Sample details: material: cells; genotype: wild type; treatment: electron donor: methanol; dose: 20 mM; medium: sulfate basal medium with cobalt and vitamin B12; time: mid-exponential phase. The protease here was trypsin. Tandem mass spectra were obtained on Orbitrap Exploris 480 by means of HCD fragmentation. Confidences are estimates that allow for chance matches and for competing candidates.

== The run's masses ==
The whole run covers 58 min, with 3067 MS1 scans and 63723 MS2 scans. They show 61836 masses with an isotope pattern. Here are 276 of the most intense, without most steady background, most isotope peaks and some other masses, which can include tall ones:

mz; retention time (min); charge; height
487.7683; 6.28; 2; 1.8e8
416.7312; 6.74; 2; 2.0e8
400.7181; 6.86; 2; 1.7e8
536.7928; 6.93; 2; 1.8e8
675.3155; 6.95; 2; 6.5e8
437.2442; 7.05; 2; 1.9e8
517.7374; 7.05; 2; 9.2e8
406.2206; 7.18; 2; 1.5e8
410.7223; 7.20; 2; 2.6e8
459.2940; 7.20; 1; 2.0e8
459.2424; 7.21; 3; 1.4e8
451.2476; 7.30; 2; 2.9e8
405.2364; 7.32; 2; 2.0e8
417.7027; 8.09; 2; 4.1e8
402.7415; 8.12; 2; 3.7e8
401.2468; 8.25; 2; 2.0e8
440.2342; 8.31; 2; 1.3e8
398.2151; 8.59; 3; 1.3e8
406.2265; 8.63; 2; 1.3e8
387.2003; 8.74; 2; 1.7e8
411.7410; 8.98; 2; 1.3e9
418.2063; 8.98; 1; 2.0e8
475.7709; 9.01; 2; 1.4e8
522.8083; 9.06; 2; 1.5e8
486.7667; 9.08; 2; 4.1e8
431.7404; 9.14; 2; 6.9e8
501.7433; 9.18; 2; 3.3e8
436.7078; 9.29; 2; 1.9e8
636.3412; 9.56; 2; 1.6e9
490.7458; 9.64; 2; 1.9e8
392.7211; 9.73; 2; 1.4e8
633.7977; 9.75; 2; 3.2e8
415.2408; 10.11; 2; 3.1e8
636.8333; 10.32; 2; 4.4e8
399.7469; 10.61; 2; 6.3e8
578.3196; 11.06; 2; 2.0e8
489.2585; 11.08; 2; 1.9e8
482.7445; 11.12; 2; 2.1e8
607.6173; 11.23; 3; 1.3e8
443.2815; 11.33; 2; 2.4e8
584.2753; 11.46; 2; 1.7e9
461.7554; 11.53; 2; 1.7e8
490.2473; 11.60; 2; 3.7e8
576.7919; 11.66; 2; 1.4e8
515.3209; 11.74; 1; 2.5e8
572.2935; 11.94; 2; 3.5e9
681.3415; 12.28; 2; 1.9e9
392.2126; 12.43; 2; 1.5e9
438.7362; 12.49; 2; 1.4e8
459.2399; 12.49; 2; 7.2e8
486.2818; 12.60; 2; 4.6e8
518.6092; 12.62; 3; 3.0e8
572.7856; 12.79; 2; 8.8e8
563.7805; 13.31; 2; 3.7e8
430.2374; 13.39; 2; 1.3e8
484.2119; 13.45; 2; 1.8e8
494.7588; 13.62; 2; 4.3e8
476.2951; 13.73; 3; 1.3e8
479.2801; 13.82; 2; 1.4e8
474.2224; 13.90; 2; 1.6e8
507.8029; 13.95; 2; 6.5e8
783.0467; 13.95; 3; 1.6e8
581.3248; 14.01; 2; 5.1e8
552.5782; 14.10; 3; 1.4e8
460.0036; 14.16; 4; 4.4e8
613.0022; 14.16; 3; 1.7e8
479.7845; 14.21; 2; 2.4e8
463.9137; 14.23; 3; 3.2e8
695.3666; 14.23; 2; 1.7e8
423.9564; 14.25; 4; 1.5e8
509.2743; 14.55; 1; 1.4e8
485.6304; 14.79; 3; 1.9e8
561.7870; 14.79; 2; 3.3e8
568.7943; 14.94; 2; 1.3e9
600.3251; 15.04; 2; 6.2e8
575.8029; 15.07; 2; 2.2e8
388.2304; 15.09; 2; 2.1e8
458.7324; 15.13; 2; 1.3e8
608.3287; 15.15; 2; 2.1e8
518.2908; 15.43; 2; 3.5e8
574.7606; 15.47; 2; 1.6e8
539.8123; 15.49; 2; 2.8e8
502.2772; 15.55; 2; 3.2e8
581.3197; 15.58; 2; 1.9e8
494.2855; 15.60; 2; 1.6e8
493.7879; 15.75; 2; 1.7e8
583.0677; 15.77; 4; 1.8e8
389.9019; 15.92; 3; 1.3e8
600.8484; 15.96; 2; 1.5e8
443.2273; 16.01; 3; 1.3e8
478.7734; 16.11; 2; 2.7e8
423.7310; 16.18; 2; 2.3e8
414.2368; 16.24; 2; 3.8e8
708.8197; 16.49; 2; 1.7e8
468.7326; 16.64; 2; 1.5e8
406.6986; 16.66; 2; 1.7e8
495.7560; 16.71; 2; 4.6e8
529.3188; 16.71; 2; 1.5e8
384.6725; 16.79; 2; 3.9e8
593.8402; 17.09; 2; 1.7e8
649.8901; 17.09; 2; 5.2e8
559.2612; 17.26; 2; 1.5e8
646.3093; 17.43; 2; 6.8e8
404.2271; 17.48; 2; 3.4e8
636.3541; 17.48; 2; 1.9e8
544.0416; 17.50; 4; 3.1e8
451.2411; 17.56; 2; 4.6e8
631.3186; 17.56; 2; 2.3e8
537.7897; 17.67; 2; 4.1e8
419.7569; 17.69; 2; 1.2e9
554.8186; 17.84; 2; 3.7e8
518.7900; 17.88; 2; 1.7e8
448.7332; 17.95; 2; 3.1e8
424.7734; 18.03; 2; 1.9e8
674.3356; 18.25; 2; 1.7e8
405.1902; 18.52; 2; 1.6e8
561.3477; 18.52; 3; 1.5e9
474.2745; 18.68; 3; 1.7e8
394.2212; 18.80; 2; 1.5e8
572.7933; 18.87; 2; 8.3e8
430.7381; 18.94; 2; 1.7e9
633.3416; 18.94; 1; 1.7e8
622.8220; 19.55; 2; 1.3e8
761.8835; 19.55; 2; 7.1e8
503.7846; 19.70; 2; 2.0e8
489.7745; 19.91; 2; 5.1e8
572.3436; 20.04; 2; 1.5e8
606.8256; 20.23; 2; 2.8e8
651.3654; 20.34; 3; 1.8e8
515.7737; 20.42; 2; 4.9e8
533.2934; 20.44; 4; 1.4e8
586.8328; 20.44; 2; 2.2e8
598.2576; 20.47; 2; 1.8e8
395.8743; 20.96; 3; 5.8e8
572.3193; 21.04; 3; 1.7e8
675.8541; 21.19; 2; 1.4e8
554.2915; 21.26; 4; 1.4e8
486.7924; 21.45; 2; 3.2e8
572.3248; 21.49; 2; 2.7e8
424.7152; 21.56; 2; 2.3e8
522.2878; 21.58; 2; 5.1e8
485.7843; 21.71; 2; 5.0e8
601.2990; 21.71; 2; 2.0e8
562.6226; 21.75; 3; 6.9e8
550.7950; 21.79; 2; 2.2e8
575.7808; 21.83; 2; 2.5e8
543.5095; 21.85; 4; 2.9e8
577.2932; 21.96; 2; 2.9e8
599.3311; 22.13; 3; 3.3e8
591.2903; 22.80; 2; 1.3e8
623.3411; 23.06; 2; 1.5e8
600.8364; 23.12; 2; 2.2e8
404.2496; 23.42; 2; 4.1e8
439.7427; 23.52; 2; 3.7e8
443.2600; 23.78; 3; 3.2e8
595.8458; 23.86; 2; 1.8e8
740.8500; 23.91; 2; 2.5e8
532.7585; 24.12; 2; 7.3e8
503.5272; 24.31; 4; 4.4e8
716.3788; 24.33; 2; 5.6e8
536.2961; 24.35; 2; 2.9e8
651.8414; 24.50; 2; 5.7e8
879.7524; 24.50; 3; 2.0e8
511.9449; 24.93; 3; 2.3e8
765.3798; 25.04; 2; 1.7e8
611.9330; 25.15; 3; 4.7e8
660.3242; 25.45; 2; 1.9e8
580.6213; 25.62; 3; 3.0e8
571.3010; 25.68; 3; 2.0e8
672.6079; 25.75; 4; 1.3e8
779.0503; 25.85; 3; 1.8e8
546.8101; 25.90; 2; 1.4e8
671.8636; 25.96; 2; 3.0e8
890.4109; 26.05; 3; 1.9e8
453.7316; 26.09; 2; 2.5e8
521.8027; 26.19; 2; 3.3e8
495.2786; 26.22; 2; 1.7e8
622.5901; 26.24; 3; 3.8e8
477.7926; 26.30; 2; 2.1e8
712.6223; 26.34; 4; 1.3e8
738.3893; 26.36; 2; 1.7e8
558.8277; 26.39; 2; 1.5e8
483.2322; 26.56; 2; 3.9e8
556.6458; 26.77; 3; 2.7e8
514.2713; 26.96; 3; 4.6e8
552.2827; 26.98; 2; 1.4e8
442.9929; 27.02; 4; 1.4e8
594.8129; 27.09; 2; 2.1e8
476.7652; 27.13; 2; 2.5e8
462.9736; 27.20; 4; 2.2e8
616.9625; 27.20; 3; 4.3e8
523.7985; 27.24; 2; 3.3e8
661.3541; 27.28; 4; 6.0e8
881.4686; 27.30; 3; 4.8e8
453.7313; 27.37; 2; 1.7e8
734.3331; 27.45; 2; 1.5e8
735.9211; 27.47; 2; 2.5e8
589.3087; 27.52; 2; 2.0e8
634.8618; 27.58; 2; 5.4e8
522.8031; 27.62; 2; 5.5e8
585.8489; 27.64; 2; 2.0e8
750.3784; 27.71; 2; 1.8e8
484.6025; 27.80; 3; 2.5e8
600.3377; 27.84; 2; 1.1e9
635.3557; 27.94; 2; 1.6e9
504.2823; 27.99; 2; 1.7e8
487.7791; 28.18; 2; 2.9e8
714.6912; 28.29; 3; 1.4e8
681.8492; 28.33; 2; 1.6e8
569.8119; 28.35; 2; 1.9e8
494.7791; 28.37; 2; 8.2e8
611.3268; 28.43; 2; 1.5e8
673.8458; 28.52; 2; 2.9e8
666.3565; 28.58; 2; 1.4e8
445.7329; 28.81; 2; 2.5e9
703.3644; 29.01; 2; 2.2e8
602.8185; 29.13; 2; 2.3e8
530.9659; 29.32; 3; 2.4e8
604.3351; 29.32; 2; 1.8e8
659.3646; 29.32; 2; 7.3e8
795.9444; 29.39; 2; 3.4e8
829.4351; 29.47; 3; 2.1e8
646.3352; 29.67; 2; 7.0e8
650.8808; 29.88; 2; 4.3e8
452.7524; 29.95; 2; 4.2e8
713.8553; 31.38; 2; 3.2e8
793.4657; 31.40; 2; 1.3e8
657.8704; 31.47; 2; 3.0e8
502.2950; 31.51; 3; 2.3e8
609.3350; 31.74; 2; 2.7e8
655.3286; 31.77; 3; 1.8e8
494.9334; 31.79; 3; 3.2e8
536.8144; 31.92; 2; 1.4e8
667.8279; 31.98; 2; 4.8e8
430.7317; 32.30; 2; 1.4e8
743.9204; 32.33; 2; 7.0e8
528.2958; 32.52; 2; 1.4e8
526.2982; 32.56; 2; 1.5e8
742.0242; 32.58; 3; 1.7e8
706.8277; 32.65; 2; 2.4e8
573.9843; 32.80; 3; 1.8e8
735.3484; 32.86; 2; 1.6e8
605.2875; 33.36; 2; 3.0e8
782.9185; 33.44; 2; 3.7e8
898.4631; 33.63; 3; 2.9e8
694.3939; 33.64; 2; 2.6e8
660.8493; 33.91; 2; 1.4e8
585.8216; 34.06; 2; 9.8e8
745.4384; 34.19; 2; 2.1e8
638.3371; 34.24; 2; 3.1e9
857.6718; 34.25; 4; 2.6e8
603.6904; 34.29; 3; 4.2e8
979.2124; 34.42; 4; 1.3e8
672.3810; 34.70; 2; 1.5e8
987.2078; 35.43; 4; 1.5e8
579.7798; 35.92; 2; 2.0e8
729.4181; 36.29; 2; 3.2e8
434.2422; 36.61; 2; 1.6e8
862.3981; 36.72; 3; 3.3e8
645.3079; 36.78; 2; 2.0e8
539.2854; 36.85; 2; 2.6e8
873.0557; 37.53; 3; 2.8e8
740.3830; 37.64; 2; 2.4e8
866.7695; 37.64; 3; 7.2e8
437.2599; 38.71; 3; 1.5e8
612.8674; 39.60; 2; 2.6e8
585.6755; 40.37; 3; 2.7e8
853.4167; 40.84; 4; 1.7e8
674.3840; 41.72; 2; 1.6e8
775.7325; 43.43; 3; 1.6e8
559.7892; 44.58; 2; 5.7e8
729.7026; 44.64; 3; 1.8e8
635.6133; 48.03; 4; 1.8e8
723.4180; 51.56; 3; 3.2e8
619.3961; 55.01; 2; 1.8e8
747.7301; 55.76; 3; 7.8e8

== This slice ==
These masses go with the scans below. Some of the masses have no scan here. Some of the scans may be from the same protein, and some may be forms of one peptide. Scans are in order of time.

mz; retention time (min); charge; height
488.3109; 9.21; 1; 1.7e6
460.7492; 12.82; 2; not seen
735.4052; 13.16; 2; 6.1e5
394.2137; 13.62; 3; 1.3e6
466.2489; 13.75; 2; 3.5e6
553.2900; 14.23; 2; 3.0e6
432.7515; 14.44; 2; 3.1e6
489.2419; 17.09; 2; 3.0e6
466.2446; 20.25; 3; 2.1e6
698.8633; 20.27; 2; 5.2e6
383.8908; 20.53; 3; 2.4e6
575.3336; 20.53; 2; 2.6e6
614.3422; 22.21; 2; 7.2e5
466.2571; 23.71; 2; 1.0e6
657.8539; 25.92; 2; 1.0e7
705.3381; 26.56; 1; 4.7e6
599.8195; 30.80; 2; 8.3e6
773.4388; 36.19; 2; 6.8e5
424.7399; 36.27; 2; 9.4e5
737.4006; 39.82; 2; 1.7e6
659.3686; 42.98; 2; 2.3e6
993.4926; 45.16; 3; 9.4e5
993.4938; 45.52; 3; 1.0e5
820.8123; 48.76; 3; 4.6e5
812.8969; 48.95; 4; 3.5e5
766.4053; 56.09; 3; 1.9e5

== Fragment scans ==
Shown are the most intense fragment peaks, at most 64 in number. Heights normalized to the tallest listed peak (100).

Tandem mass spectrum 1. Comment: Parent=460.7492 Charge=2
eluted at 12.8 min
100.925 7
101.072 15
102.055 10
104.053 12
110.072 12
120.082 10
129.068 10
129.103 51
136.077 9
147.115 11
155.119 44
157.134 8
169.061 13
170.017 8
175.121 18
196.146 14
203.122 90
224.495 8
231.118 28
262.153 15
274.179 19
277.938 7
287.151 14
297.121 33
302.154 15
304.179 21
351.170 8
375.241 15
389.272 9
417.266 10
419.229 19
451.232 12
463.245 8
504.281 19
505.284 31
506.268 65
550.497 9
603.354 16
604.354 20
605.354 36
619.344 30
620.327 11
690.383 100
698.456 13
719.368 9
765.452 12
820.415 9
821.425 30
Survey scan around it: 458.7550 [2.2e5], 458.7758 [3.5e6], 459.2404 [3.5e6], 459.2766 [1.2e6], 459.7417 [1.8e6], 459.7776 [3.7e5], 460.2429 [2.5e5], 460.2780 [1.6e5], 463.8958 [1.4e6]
What each peak is: 147.115 = y1 +K, 419.229 = y5, 506.268 = y6 +S, 619.344 = y7 +I, 690.383 = y8 +A, 821.425 = y9 +M, 231.118 = b2 +VM, 302.154 = b3 +A, 129.103 = y1-H2O, 203.122 = a2, 104.053 = M immonium
Assignment: VMAISGGSAK (99%)
Protein: Response regulator (C3Y92_04400, A0A4P6HHC6, Solidesulfovibrio carbinolicus)

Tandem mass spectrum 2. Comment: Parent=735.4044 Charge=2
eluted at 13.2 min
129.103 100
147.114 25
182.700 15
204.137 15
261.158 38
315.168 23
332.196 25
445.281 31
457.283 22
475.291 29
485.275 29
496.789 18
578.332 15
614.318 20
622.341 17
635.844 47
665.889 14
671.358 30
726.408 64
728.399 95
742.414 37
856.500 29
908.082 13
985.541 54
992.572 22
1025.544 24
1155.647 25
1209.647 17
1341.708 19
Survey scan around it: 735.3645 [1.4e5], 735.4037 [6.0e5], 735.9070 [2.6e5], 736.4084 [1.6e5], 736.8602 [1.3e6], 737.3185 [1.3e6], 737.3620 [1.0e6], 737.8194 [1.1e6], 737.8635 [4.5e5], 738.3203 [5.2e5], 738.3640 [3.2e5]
What each peak is: 147.114 = y1 +K, 204.137 = y2 +G, 261.158 = y3 +G, 332.196 = y4 +A, 445.281 = y5 +L, 728.399 = y8 +PAD, 856.500 = y9 +K, 985.541 = y10 +E, 1155.647 = y12 +GI, 578.332 = y12++, 635.844 = y13++ +D, 1341.708 = y14 +A, 671.358 = y14++, 315.168 = b3 +KAD, 485.275 = b5 +GI, 614.318 = b6 +E, 742.414 = b7 +K, 1025.544 = b10 +PAD, 1209.647 = b12 +LA, 129.103 = y1-H2O, 457.283 = a5, 726.408 = precursor-H2O++
Assignment: KADGIEKPADLAGGK (99%)
Protein: Thiamine pyrimidine synthase (C3Y92_16135, A0A4P6HNN1, Solidesulfovibrio carbinolicus)

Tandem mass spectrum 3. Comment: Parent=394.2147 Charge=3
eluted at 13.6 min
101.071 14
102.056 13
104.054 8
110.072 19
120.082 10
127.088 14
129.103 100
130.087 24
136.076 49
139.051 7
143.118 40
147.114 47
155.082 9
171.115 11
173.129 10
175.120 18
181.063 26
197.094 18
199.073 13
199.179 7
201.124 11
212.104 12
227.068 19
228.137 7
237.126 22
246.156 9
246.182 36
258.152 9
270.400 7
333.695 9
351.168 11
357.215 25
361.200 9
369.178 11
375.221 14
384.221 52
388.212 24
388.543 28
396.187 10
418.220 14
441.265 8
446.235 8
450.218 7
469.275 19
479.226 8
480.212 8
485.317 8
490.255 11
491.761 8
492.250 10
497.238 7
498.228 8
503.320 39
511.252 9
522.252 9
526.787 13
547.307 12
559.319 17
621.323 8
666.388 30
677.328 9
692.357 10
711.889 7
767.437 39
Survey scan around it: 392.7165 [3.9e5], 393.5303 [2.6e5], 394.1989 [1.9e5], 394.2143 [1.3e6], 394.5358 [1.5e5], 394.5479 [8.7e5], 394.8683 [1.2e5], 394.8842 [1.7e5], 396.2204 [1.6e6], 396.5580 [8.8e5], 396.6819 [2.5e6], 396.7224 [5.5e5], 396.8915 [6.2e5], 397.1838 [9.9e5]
What each peak is: 147.114 = y1 +K, 246.182 = y2 +V, 375.221 = y3 +E, 503.320 = y4 +K, 666.388 = y5 +Y, 333.695 = y5++, 767.437 = y6 +T, 384.221 = y6++, 469.275 = y8++ +GL, 526.787 = y9++ +D, 129.103 = y1-H2O, 130.087 = y1-NH3, 357.215 = y3-H2O, 485.317 = y4-H2O, 227.068 = b2-NH3, 396.187 = b4-H2O, 497.238 = b5-H2O, 498.228 = b5-NH3, 101.071 = a1, 388.212 = precursor-H2O+++, 388.543 = precursor-NH3+++, 143.118 = int(GL-CO), 171.115 = int(GL), 102.056 = E immonium, 136.076 = Y immonium
Assignment: QDGLTYKEVK (99%)
Protein: Ribonucleoside triphosphate reductase (C3Y92_19210, A0A4V0YRB8, Solidesulfovibrio carbinolicus)

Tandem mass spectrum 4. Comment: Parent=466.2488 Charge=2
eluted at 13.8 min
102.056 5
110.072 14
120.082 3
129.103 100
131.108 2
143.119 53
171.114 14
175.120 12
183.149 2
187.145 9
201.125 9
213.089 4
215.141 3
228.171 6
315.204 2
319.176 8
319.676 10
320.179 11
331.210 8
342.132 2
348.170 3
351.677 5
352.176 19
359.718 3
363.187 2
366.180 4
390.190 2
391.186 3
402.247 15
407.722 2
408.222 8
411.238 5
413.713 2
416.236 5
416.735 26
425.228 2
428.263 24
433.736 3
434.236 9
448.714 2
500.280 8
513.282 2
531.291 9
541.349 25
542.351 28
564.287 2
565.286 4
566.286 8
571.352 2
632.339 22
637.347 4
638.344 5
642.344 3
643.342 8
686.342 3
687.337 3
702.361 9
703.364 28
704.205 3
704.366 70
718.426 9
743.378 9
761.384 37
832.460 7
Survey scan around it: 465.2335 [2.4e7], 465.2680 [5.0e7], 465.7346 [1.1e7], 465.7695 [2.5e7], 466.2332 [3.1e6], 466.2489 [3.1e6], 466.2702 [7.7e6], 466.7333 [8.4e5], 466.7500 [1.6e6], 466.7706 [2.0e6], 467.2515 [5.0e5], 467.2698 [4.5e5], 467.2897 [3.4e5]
What each peak is: 175.120 = y1 +R, 331.210 = y3 +GV, 402.247 = y4 +A, 531.291 = y5 +E, 632.339 = y6 +T, 761.384 = y7 +E, 171.114 = b2 +GI, 513.282 = y5-H2O, 743.378 = y7-H2O, 143.119 = a2, 102.056 = E immonium
Assignment: GIETEAGVR (99%)
Protein: Ribonucleoside triphosphate reductase (C3Y92_19210, A0A4V0YRB8, Solidesulfovibrio carbinolicus)

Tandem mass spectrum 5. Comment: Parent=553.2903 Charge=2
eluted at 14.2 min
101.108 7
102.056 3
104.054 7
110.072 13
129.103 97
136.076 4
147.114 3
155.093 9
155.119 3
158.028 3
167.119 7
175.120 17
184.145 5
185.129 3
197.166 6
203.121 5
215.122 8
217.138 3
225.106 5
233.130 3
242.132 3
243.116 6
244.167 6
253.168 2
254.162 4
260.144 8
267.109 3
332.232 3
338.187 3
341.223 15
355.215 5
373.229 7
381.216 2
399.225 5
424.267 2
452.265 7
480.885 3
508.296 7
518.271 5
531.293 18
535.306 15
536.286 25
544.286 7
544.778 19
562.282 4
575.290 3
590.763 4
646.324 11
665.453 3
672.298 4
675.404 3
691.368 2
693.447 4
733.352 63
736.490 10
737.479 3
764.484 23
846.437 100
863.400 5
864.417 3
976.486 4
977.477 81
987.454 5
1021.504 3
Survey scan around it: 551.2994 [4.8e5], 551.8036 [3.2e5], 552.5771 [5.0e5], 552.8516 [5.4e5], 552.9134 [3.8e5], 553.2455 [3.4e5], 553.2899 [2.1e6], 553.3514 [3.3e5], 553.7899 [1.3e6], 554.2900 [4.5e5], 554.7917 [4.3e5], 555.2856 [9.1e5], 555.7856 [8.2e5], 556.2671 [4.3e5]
What each peak is: 175.120 = y1 +R, 531.293 = y4 +NLE, 646.324 = y5 +D, 733.352 = y6 +S, 846.437 = y7 +I, 977.477 = y8 +M, 260.144 = b2 +KM, 373.229 = b3 +I, 575.290 = b5 +SD, 242.132 = b2-H2O, 243.116 = b2-NH3, 355.215 = b3-H2O, 101.108 = a1, 544.286 = precursor-H2O++, 544.778 = precursor-NH3++, 102.056 = E immonium, 104.054 = M immonium
Assignment: KMISDNLER (99%)
Protein: Ribonucleoside triphosphate reductase (C3Y92_19210, A0A4V0YRB8, Solidesulfovibrio carbinolicus)
Probably co-isolated: LRPGVAVAPPK, charge 2, m/z 552.85; its peaks: 147.114 = y1, 244.167 = y2, 341.223 = y3, 424.267 = b4, 693.447 = b7, 764.484 = b8

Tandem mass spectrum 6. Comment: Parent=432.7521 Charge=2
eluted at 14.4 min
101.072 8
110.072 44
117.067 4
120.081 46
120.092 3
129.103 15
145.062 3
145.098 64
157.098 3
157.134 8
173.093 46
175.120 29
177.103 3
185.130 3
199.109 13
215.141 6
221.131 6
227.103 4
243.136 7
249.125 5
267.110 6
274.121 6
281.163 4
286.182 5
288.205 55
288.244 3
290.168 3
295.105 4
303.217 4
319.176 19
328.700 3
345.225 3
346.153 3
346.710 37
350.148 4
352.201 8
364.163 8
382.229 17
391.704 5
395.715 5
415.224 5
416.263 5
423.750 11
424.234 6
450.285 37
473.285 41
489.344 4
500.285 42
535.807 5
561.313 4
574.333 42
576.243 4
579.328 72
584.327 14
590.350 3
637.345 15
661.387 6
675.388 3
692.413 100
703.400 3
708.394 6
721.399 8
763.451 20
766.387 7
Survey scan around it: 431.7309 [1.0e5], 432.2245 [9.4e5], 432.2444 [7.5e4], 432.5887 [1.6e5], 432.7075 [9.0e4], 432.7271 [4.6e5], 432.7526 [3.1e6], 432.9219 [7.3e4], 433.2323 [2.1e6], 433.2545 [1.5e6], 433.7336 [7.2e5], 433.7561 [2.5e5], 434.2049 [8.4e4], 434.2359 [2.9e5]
What each peak is: 175.120 = y1 +R, 303.217 = y2 +K, 450.285 = y3 +F, 579.328 = y4 +E, 290.168 = y4++, 692.413 = y5 +L, 346.710 = y5++, 763.451 = y6 +A, 382.229 = y6++, 173.093 = b2 +TA, 286.182 = b3 +L, 415.224 = b4 +E, 561.313 = y4-H2O, 281.163 = y4-H2O++, 675.388 = y5-NH3, 145.098 = a2, 423.750 = precursor-H2O++, 157.134 = int(AL-CO), 185.130 = int(AL), 215.141 = int(LE-CO), 243.136 = int(LE), 120.081 = F immonium
Assignment: TALEFKR (99%)
Protein: Ribonucleoside triphosphate reductase (C3Y92_19210, A0A4V0YRB8, Solidesulfovibrio carbinolicus)

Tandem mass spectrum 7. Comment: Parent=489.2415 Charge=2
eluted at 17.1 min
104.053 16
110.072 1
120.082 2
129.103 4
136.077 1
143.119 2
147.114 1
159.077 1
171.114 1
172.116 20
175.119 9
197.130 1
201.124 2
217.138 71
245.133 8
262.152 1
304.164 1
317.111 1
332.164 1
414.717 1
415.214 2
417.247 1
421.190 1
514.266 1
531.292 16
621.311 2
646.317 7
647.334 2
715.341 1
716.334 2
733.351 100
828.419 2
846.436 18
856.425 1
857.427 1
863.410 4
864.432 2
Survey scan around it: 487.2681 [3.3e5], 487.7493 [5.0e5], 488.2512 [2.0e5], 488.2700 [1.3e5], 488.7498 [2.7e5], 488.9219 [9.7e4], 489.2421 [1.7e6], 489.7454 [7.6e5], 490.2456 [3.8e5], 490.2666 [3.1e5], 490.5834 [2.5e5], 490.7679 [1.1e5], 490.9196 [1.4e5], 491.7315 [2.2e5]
Compared with scan 5, this peptide measures about 128.10 Da lighter. Recurring here: that scan's y1, y4, y5, y6 and y7. Moved by the same mass: that scan's b3 to 245.133 (b2 here).
What each peak is: 175.119 = y1 +R, 304.164 = y2 +E, 417.247 = y3 +L, 531.292 = y4 +N, 646.317 = y5 +D, 733.351 = y6 +S, 846.436 = y7 +I, 245.133 = b2 +MI, 332.164 = b3 +S, 514.266 = y4-NH3, 715.341 = y6-H2O, 828.419 = y7-H2O, 414.717 = y7-H2O++, 415.214 = y7-NH3++, 217.138 = a2, 201.124 = int(IS), 317.111 = int(SDN), 104.053 = M immonium
Assignment: MISDNLER (99%)
Protein: Ribonucleoside triphosphate reductase (C3Y92_19210, A0A4V0YRB8, Solidesulfovibrio carbinolicus)

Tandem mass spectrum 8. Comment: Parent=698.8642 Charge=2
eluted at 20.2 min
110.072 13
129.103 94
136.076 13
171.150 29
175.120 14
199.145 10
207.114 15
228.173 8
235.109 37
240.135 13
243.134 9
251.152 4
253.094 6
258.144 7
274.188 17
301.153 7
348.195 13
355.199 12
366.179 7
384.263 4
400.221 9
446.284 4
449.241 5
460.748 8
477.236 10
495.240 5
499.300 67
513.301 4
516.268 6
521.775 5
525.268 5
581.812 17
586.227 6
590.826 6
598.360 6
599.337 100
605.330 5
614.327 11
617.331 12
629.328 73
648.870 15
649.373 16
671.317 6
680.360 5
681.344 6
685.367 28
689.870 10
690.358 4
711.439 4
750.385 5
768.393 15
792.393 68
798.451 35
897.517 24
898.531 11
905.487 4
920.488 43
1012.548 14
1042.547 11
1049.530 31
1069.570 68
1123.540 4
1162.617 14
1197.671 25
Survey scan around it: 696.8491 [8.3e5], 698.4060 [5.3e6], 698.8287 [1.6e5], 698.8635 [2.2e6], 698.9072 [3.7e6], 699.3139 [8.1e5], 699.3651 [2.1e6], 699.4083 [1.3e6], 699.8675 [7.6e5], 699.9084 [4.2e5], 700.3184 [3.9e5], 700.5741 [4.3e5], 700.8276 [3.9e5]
What each peak is: 175.120 = y1 +R, 274.188 = y2 +V, 629.328 = y5 +PEE, 792.393 = y6 +Y, 920.488 = y7 +K, 460.748 = y7++, 1049.530 = y8 +E, 525.268 = y8++, 1162.617 = y9 +L, 581.812 = y9++, 617.331 = y10++ +A, 235.109 = b2 +YA, 348.195 = b3 +L, 477.236 = b4 +E, 605.330 = b5 +K, 768.393 = b6 +Y, 1123.540 = b9 +PEE, 516.268 = y8-H2O++, 750.385 = b6-H2O, 207.114 = a2, 449.241 = a4, 136.076 = Y immonium
Assignment: YALEKYPEEVR (99%)
Protein: Ribonucleoside triphosphate reductase (C3Y92_19210, A0A4V0YRB8, Solidesulfovibrio carbinolicus)
Probably co-isolated: VVKGDVLADGPGIR, charge 2, m/z 698.41; its peaks: 199.145 = b2, 384.263 = b4, 499.300 = y5, 598.360 = b6, 614.327 = y6, 685.367 = y7, 711.439 = b7, 798.451 = y8, 897.517 = y9, 1012.548 = y10, 1069.570 = y11, 1197.671 = y12

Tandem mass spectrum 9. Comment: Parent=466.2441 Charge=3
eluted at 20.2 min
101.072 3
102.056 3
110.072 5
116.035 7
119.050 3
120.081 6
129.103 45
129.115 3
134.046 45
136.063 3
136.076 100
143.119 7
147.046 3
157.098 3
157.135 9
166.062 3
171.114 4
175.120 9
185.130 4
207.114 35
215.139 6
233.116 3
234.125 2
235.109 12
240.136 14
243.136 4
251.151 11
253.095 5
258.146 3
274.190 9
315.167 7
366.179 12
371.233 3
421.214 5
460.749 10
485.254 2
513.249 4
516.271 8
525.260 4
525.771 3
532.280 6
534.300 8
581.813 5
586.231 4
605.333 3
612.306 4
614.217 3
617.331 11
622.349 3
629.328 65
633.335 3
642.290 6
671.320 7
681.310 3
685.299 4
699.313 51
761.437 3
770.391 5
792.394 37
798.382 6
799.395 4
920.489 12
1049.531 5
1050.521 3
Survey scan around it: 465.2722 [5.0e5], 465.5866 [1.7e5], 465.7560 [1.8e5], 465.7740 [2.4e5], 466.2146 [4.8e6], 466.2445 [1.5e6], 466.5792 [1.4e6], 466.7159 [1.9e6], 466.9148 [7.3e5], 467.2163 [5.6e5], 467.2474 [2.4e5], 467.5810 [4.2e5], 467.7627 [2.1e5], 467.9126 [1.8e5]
The same neutral mass as scan 8, in a different charge state and at about the same time. The peaks in common include that scan's y2, y5, y6, y7, y7++, y8, y9++ and y10++.
What each peak is: 175.120 = y1 +R, 274.190 = y2 +V, 532.280 = y4 +EE, 629.328 = y5 +P, 315.167 = y5++, 792.394 = y6 +Y, 920.489 = y7 +K, 460.749 = y7++, 1049.531 = y8 +E, 581.813 = y9++ +L, 617.331 = y10++ +A, 235.109 = b2 +YA, 605.333 = b5 +LEK, 612.306 = y5-NH3, 207.114 = a2, 157.135 = int(AL-CO), 185.130 = int(AL), 215.139 = int(LE-CO), 240.136 = int(EK-H2O), 243.136 = int(LE), 258.146 = int(EK), 371.233 = int(LEK), 421.214 = int(EKY), 102.056 = E immonium, 129.115 = R immonium, 136.076 = Y immonium
Assignment: YALEKYPEEVR (99%)
Protein: Ribonucleoside triphosphate reductase (C3Y92_19210, A0A4V0YRB8, Solidesulfovibrio carbinolicus)

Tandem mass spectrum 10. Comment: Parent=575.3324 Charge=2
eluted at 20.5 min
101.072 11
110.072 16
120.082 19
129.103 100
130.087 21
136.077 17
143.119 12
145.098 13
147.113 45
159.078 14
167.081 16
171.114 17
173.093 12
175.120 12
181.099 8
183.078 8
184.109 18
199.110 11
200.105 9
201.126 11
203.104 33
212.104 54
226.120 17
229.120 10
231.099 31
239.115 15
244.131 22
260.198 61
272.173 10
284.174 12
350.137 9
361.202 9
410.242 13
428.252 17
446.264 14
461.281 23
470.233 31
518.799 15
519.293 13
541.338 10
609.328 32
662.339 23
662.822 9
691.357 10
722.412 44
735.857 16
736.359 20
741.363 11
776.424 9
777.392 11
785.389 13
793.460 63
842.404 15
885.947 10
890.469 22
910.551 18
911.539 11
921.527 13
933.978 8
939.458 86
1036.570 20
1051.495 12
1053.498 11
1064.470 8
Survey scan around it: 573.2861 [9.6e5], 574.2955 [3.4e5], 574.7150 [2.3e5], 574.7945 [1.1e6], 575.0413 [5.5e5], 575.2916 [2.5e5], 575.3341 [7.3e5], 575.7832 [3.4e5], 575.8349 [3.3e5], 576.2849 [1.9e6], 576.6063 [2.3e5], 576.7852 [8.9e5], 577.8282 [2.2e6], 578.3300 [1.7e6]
What each peak is: 147.113 = y1 +K, 260.198 = y2 +I, 446.264 = y4 +AD, 609.328 = y5 +Y, 722.412 = y6 +L, 793.460 = y7 +A, 461.281 = y8++ +K, 1036.570 = y9 +D, 229.120 = b2 +ID, 428.252 = b4 +KA, 541.338 = b5 +L, 890.469 = b8 +YAD, 129.103 = y1-H2O, 130.087 = y1-NH3, 776.424 = y7-NH3, 410.242 = b4-H2O, 201.126 = a2, 350.137 = int(YAD), 136.077 = Y immonium
Assignment: IDKALYADIK (99%)
Protein: Ribonucleoside triphosphate reductase (C3Y92_19210, A0A4V0YRB8, Solidesulfovibrio carbinolicus)

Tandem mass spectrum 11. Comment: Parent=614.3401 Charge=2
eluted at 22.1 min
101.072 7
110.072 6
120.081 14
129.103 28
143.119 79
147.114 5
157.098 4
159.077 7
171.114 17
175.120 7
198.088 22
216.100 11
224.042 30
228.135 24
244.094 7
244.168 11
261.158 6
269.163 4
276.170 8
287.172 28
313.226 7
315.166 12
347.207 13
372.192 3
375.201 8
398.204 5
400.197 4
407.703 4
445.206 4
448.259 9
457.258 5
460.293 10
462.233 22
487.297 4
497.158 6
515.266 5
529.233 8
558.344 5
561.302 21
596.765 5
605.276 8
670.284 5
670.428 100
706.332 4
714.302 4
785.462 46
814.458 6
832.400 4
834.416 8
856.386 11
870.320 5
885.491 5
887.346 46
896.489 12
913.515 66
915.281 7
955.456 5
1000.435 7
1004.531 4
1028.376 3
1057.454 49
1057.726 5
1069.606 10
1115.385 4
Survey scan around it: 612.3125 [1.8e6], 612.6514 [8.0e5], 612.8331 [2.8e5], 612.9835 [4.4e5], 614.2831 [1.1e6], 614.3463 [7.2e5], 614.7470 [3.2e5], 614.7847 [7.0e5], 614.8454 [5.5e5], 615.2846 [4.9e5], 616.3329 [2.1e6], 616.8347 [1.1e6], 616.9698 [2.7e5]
What each peak is: 175.120 = y1 +R, 276.170 = y2 +T, 347.207 = y3 +A, 460.293 = y4 +L, 670.428 = y6 +PI, 785.462 = y7 +D, 913.515 = y8 +Q, 457.258 = y8++, 1069.606 = y10 +GV, 159.077 = b2 +AS, 216.100 = b3 +G, 315.166 = b4 +V, 896.489 = y8-NH3, 448.259 = y8-H2O++, 198.088 = b3-H2O, 287.172 = a4, 372.192 = int(SGVQ), 101.072 = Q immonium
Assignment: ASGVQDPILATR (99%)
Protein: Ribonucleoside triphosphate reductase (C3Y92_19210, A0A4V0YRB8, Solidesulfovibrio carbinolicus)

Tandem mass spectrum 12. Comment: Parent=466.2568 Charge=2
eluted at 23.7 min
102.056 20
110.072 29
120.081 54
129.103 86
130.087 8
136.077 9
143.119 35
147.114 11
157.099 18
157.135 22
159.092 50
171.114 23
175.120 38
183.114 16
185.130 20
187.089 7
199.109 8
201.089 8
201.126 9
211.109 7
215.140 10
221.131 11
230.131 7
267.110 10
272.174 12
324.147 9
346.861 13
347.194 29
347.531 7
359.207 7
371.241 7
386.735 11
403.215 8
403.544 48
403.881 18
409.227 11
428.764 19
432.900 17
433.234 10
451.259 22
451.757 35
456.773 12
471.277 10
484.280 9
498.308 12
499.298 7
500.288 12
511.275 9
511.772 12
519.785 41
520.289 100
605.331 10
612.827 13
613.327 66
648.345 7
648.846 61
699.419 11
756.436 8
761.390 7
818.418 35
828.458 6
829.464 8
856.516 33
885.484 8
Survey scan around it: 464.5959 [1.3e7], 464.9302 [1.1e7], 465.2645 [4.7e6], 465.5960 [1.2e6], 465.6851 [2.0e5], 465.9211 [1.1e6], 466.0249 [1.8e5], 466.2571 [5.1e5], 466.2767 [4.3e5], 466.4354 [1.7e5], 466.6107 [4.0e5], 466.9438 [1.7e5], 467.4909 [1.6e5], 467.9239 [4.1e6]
What each peak is: 175.120 = y1 +R, 272.174 = y2 +P, 371.241 = y3 +V, 500.288 = y4 +E, 761.390 = y6 +FN, 818.418 = y7 +G, 171.114 = b2 +LG, 143.119 = a2, 102.056 = E immonium, 120.081 = F immonium
Assignment: LGFNEVPR (90%)
Protein: Tyr recombinase domain-containing protein (C3Y92_05915, A0A4V0YQM3, Solidesulfovibrio carbinolicus)

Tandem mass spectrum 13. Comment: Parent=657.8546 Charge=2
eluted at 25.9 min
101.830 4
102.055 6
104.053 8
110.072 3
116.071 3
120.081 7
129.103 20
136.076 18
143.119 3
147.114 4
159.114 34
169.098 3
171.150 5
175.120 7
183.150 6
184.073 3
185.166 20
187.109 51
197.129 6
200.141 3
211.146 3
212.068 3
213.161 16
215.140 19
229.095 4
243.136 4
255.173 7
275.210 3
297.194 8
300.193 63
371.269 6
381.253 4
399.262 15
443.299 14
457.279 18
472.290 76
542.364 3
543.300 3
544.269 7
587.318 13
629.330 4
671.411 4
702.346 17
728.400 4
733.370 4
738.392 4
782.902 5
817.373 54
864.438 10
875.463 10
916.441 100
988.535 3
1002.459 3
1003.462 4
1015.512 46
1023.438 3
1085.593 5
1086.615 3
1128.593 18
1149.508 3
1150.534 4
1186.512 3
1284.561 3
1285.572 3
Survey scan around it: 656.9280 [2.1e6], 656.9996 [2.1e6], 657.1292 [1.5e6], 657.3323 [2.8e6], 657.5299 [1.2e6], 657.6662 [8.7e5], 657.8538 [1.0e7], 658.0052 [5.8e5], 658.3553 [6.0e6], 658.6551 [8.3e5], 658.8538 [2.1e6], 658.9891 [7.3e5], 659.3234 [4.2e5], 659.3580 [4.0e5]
What each peak is: 175.120 = y1 +R, 472.290 = y4 +PSI, 587.318 = y5 +D, 702.346 = y6 +D, 817.373 = y7 +D, 916.441 = y8 +V, 1015.512 = y9 +V, 1128.593 = y10 +L, 187.109 = b2 +SV, 300.193 = b3 +L, 399.262 = b4 +V, 169.098 = b2-H2O, 381.253 = b4-H2O, 159.114 = a2, 371.269 = a4, 185.166 = int(VL-CO), 213.161 = int(VL)
Assignment: SVLVVDDDPSIR (99%)
Protein: Response regulator (C3Y92_04400, A0A4P6HHC6, Solidesulfovibrio carbinolicus)
Probably co-isolated: NNPIFVGDPGVGK, charge 2, m/z 657.35; its peaks: 147.114 = y1, 229.095 = b2, 457.279 = y5, 629.330 = y7, 728.400 = y8, 875.463 = y9

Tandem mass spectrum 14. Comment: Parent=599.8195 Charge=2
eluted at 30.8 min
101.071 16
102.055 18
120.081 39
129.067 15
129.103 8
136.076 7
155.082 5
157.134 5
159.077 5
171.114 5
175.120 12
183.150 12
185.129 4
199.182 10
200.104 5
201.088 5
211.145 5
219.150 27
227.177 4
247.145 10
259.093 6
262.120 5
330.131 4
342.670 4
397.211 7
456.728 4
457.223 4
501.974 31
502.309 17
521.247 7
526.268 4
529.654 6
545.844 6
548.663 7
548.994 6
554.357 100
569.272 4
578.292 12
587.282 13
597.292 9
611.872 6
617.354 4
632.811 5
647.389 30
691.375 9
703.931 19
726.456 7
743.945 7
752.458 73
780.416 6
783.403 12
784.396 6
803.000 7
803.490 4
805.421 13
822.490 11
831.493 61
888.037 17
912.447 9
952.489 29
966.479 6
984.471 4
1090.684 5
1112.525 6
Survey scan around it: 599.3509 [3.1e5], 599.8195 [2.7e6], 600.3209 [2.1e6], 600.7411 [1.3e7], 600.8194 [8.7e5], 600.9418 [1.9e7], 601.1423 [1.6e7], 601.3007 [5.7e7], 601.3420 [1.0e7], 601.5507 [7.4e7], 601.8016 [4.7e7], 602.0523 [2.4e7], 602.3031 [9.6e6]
What each peak is: 175.120 = y1 +R, 578.292 = y5, 691.375 = y6 +L, 805.421 = y7 +N, 952.489 = y8 +F, 247.145 = b2 +FV, 219.150 = a2, 120.081 = F immonium
Assignment: FVFNLNTTSR (99%)
Protein: Ribonucleoside triphosphate reductase (C3Y92_19210, A0A4V0YRB8, Solidesulfovibrio carbinolicus)
Probably co-isolated: GAAGDKSPVEEALIGTPIADPKRPVEILR, charge 5, m/z 600.74; its peaks: 129.067 = b2, 200.104 = b3, 587.282 = b7, 726.456 = y6, 783.403 = b9, 912.447 = b10, 1112.525 = b12

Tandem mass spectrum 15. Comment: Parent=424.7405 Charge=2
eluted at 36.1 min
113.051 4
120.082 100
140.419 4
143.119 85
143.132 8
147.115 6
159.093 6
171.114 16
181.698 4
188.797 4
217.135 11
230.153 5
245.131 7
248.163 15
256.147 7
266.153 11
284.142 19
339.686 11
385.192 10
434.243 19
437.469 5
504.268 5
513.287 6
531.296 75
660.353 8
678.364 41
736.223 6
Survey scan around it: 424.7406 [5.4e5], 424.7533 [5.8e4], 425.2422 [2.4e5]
What each peak is: 147.115 = y1 +K, 248.163 = y2 +T, 434.243 = y3 +W, 531.296 = y4 +P, 266.153 = y4++, 678.364 = y5 +F, 339.686 = y5++, 171.114 = b2 +GL, 230.153 = y2-H2O, 513.287 = y4-H2O, 660.353 = y5-H2O, 143.119 = a2, 217.135 = int(FP-CO), 245.131 = int(FP), 256.147 = int(PW-CO), 284.142 = int(PW), 385.192 = int(PWT), 120.082 = F immonium, 159.093 = W immonium
Assignment: GLFPWTK (99%)
Protein: Ribonucleoside triphosphate reductase (C3Y92_19210, A0A4V0YRB8, Solidesulfovibrio carbinolicus)

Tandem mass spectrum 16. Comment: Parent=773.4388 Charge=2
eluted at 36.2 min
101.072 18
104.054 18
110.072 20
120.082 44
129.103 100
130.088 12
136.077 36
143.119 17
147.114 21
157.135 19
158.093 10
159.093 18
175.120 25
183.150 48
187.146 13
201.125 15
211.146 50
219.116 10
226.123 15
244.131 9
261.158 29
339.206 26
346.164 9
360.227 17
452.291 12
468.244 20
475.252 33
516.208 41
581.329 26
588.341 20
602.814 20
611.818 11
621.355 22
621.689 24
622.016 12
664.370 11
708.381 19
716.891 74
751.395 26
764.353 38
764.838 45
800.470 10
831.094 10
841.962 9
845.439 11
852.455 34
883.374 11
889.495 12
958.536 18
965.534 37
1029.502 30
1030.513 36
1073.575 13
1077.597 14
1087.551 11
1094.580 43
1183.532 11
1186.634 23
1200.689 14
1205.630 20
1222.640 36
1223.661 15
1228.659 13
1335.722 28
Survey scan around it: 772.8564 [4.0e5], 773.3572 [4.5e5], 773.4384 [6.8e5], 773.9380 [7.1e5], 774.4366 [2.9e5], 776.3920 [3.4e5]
What each peak is: 147.114 = y1 +K, 261.158 = y2 +N, 360.227 = y3 +V, 475.252 = y4 +D, 588.341 = y5 +L, 751.395 = y6 +Y, 852.455 = y7 +T, 965.534 = y8 +L, 1094.580 = y9 +E, 1222.640 = y10 +Q, 611.818 = y10++, 1335.722 = y11 +L, 716.891 = y12++ +P, 211.146 = b2 +IP, 452.291 = b4 +LQ, 581.329 = b5 +E, 958.536 = b8 +LTY, 1186.634 = b10 +LD, 129.103 = y1-H2O, 130.088 = y1-NH3, 244.131 = y2-NH3, 1205.630 = y10-NH3, 602.814 = y10-H2O++, 708.381 = y12-NH3++, 183.150 = a2, 339.206 = int(PLQ), 101.072 = Q immonium, 136.077 = Y immonium
Assignment: IPLQELTYLDVNK (99%)
Protein: Tyr recombinase domain-containing protein (C3Y92_05915, A0A4V0YQM3, Solidesulfovibrio carbinolicus)

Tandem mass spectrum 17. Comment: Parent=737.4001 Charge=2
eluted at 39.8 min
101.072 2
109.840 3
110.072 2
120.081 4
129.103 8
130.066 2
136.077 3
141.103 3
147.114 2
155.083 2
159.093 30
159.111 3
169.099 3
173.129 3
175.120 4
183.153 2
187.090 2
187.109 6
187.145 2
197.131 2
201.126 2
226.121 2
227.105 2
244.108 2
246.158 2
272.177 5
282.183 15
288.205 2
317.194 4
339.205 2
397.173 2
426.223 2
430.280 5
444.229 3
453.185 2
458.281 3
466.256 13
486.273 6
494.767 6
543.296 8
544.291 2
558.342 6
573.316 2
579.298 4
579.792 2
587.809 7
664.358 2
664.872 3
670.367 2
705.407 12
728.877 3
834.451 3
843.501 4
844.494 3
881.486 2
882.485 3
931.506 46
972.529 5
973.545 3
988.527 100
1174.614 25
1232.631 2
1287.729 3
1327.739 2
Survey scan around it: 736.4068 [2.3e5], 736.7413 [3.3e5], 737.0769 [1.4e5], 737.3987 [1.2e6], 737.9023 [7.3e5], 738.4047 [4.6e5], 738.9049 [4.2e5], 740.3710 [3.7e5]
What each peak is: 175.120 = y1 +R, 246.158 = y2 +A, 317.194 = y3 +A, 430.280 = y4 +L, 558.342 = y5 +Q, 705.407 = y6 +F, 834.451 = y7 +E, 931.506 = y8 +P, 466.256 = y8++, 988.527 = y9 +G, 494.767 = y9++, 1174.614 = y10 +W, 587.809 = y10++, 187.109 = b2 +VS, 486.273 = b4 +LW, 543.296 = b5 +G, 579.298 = y10-NH3++, 169.099 = b2-H2O, 282.183 = b3-H2O, 159.111 = a2, 458.281 = a4, 728.877 = precursor-NH3++, 155.083 = int(GP), 173.129 = int(SL-CO), 201.126 = int(SL), 227.105 = int(PE), 244.108 = int(WG), 444.229 = int(SLWG), 101.072 = Q immonium, 120.081 = F immonium, 159.093 = W immonium
Assignment: VSLWGPEFQLAAR (99%)
Protein: Thiamine pyrimidine synthase (C3Y92_16135, A0A4P6HNN1, Solidesulfovibrio carbinolicus)

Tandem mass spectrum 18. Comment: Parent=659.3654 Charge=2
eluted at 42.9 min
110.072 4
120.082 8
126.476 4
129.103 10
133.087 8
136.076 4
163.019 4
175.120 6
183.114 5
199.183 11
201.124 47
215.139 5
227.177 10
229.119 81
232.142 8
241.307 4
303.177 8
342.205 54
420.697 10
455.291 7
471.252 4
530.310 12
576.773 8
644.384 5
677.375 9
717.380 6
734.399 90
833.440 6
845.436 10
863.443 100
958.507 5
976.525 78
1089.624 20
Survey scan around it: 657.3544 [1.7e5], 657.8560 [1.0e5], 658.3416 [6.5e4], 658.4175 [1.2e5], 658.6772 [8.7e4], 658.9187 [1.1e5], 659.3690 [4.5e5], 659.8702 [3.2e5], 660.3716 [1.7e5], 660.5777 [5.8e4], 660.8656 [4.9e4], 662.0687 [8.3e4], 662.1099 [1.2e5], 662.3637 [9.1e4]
What each peak is: 175.120 = y1 +R, 232.142 = y2 +G, 303.177 = y3 +A, 530.310 = y5 +NL, 677.375 = y6 +F, 734.399 = y7 +G, 863.443 = y8 +E, 976.525 = y9 +L, 1089.624 = y10 +L, 229.119 = b2 +DL, 342.205 = b3 +L, 455.291 = b4 +L, 717.380 = y7-NH3, 845.436 = y8-H2O, 958.507 = y9-H2O, 201.124 = a2, 199.183 = int(LL-CO), 227.177 = int(LL), 120.082 = F immonium
Assignment: DLLLEGFNLAGR (99%)
Protein: Ribonucleoside triphosphate reductase (C3Y92_19210, A0A4V0YRB8, Solidesulfovibrio carbinolicus)

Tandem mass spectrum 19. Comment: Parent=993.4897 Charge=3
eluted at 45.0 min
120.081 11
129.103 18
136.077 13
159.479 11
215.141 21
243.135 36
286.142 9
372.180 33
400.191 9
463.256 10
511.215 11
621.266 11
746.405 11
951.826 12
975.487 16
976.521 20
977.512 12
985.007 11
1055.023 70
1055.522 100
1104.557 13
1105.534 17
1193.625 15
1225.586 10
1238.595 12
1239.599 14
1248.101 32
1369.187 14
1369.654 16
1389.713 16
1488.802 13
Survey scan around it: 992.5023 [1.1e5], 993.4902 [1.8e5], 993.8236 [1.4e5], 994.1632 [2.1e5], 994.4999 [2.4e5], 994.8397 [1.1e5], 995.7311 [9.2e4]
What each peak is: 976.521 = y8, 1389.713 = y12, 1055.023 = y18++, 1104.557 = y19++ +V, 243.135 = b2 +LE, 372.180 = b3 +E, 1238.595 = y22-H2O++, 215.141 = a2, 286.142 = int(DAV), 621.266 = int(PEQEH), 1055.522 = y18++ M+1
Assignment: LEELGNDVPEQEHVQDAVELVLMESR (90%)
Protein: Ribonucleoside triphosphate reductase (C3Y92_19210, A0A4V0YRB8, Solidesulfovibrio carbinolicus)

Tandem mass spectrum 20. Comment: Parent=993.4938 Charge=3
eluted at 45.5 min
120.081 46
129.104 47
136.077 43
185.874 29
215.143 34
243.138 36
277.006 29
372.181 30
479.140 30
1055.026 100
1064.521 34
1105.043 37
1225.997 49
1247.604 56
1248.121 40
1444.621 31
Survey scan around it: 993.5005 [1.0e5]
Same precursor as scan 19. Recurring here: scan 19's b2, b3 and y18++.
What each peak is: 1055.026 = y18++, 1247.604 = y22++, 243.138 = b2 +LE, 372.181 = b3 +E, 215.143 = a2
Assignment: LEELGNDVPEQEHVQDAVELVLMESR (60%)
Protein: Ribonucleoside triphosphate reductase (C3Y92_19210, A0A4V0YRB8, Solidesulfovibrio carbinolicus), if the peptide is right

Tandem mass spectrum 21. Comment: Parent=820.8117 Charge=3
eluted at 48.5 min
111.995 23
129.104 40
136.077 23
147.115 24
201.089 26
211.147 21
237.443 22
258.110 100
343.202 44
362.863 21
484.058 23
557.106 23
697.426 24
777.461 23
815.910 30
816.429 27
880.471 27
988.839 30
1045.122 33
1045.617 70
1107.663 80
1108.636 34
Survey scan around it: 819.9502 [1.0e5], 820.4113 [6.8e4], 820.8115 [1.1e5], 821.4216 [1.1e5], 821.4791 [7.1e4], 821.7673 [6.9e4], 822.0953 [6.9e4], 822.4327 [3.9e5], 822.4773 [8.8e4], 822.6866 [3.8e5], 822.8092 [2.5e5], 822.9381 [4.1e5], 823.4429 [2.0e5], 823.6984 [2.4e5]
What each peak is: 147.115 = y1 +K, 1107.663 = y10, 1045.122 = y19++, 201.089 = b2 +AE, 258.110 = b3 +G, 129.104 = y1-H2O, 343.202 = int(TQL), 1045.617 = y19++ M+1
Assignment: AEGLPLVNLAQFVPHSTQLLIAK isolated at M+1 (55%)
Protein: Thiamine pyrimidine synthase (C3Y92_16135, A0A4P6HNN1, Solidesulfovibrio carbinolicus), if the peptide is right

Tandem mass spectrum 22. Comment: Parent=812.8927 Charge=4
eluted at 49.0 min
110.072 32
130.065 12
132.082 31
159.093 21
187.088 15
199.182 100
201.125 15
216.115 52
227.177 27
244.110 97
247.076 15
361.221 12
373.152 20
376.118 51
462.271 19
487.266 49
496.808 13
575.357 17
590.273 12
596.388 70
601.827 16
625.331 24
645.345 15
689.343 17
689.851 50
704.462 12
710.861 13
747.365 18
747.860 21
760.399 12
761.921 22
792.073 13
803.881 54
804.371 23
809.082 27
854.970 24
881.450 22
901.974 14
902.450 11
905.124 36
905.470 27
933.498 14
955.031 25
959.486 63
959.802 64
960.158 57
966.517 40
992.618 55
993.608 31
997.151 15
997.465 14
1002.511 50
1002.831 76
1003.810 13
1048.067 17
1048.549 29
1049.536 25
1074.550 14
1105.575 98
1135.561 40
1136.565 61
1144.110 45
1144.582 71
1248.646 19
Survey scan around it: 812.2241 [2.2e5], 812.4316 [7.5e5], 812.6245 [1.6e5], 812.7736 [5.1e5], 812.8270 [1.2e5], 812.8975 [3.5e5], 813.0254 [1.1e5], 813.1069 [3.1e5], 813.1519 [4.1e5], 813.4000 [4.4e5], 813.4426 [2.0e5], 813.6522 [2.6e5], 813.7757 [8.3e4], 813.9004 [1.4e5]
What each peak is: 487.266 = y4, 966.517 = y9, 601.827 = y11++ +HV, 645.345 = y12++ +S, 710.861 = y13++ +M, 760.399 = y14++ +V, 881.450 = y24+++, 905.124 = y25+++ +A, 959.486 = y26+++ +Y, 244.110 = b2 +GW, 373.152 = b3 +E, 216.115 = a2, 110.072 = H immonium, 159.093 = W immonium
Assignment: GWEYAFAHPEEALDIVMSHVSAAHLPTNR (90%)
Protein: Thiamine pyrimidine synthase (C3Y92_16135, A0A4P6HNN1, Solidesulfovibrio carbinolicus)

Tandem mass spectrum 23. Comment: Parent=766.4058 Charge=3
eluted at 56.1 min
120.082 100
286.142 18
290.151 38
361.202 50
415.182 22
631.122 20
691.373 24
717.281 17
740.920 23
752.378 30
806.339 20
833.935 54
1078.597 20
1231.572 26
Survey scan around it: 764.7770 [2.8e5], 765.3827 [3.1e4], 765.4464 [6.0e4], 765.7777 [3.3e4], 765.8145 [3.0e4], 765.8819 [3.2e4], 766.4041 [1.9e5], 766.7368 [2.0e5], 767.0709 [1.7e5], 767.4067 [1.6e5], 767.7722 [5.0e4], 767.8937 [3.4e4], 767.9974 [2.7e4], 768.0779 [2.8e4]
What each peak is: 361.202 = y2 +WR, 833.935 = y14++, 290.151 = b3 +AAF, 286.142 = int(ADV), 415.182 = int(DIAD), 120.082 = F immonium
Assignment: AAFLDIADVIDTYIAKTDWR (60%)
Protein: Ribonucleoside triphosphate reductase (C3Y92_19210, A0A4V0YRB8, Solidesulfovibrio carbinolicus), if the peptide is right

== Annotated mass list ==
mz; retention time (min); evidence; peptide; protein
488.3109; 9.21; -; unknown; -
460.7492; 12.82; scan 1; VMAISGGSAK; Response regulator (A0A4P6HHC6)
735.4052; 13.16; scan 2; KADGIEKPADLAGGK; Thiamine pyrimidine synthase (A0A4P6HNN1)
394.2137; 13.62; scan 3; QDGLTYKEVK; Ribonucleoside triphosphate reductase (A0A4V0YRB8)
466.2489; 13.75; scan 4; GIETEAGVR; Ribonucleoside triphosphate reductase (A0A4V0YRB8)
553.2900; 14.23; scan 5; KMISDNLER; Ribonucleoside triphosphate reductase (A0A4V0YRB8)
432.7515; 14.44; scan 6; TALEFKR; Ribonucleoside triphosphate reductase (A0A4V0YRB8)
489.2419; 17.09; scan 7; MISDNLER; Ribonucleoside triphosphate reductase (A0A4V0YRB8)
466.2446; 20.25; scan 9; YALEKYPEEVR; Ribonucleoside triphosphate reductase (A0A4V0YRB8)
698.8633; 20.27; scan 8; YALEKYPEEVR; Ribonucleoside triphosphate reductase (A0A4V0YRB8)
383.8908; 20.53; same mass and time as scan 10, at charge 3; IDKALYADIK; Ribonucleoside triphosphate reductase (A0A4V0YRB8)
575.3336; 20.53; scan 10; IDKALYADIK; Ribonucleoside triphosphate reductase (A0A4V0YRB8)
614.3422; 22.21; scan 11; ASGVQDPILATR; Ribonucleoside triphosphate reductase (A0A4V0YRB8)
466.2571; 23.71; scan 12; LGFNEVPR; Tyr recombinase domain-containing protein (A0A4V0YQM3)
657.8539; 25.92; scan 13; SVLVVDDDPSIR; Response regulator (A0A4P6HHC6)
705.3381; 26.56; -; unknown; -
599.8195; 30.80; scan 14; FVFNLNTTSR; Ribonucleoside triphosphate reductase (A0A4V0YRB8)
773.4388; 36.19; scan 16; IPLQELTYLDVNK; Tyr recombinase domain-containing protein (A0A4V0YQM3)
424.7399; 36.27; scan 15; GLFPWTK; Ribonucleoside triphosphate reductase (A0A4V0YRB8)
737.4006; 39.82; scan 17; VSLWGPEFQLAAR; Thiamine pyrimidine synthase (A0A4P6HNN1)
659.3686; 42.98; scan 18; DLLLEGFNLAGR; Ribonucleoside triphosphate reductase (A0A4V0YRB8)
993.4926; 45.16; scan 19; LEELGNDVPEQEHVQDAVELVLMESR; Ribonucleoside triphosphate reductase (A0A4V0YRB8)
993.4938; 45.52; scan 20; LEELGNDVPEQEHVQDAVELVLMESR (uncertain); Ribonucleoside triphosphate reductase (A0A4V0YRB8), if the peptide is right
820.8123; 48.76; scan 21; AEGLPLVNLAQFVPHSTQLLIAK isolated at M+1 (uncertain); Thiamine pyrimidine synthase (A0A4P6HNN1), if the peptide is right
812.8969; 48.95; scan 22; GWEYAFAHPEEALDIVMSHVSAAHLPTNR; Thiamine pyrimidine synthase (A0A4P6HNN1)
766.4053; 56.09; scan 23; AAFLDIADVIDTYIAKTDWR (uncertain); Ribonucleoside triphosphate reductase (A0A4V0YRB8), if the peptide is right

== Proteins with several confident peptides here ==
- Scans 1 and 13: 2 peptides of Response regulator (C3Y92_04400, A0A4P6HHC6, Solidesulfovibrio carbinolicus). These scans cover residues 3-14 and 76-85 of its 125 residues.
- Scans 2, 17 and 22: 3 peptides of Thiamine pyrimidine synthase (C3Y92_16135, A0A4P6HNN1, Solidesulfovibrio carbinolicus). These scans cover residues 125-152 and 244-272 of its 328 residues. Scan 21 may belong here too.
- Scans 3, 4, 5, 6, 7, 8, 9, 10, 11, 14, 15, 18 and 19: 12 peptides of Ribonucleoside triphosphate reductase (C3Y92_19210, A0A4V0YRB8, Solidesulfovibrio carbinolicus). These scans cover residues 30-41, 50-75, 143-153, 181-192, 238-247, 253-262, 438-460, 490-498 and 539-548 of its 684 residues. Scans 20 and 23 may belong here too.
- Scans 12 and 16: 2 peptides of Tyr recombinase domain-containing protein (C3Y92_05915, A0A4V0YQM3, Solidesulfovibrio carbinolicus). These scans cover residues 145-157 and 350-357 of its 433 residues.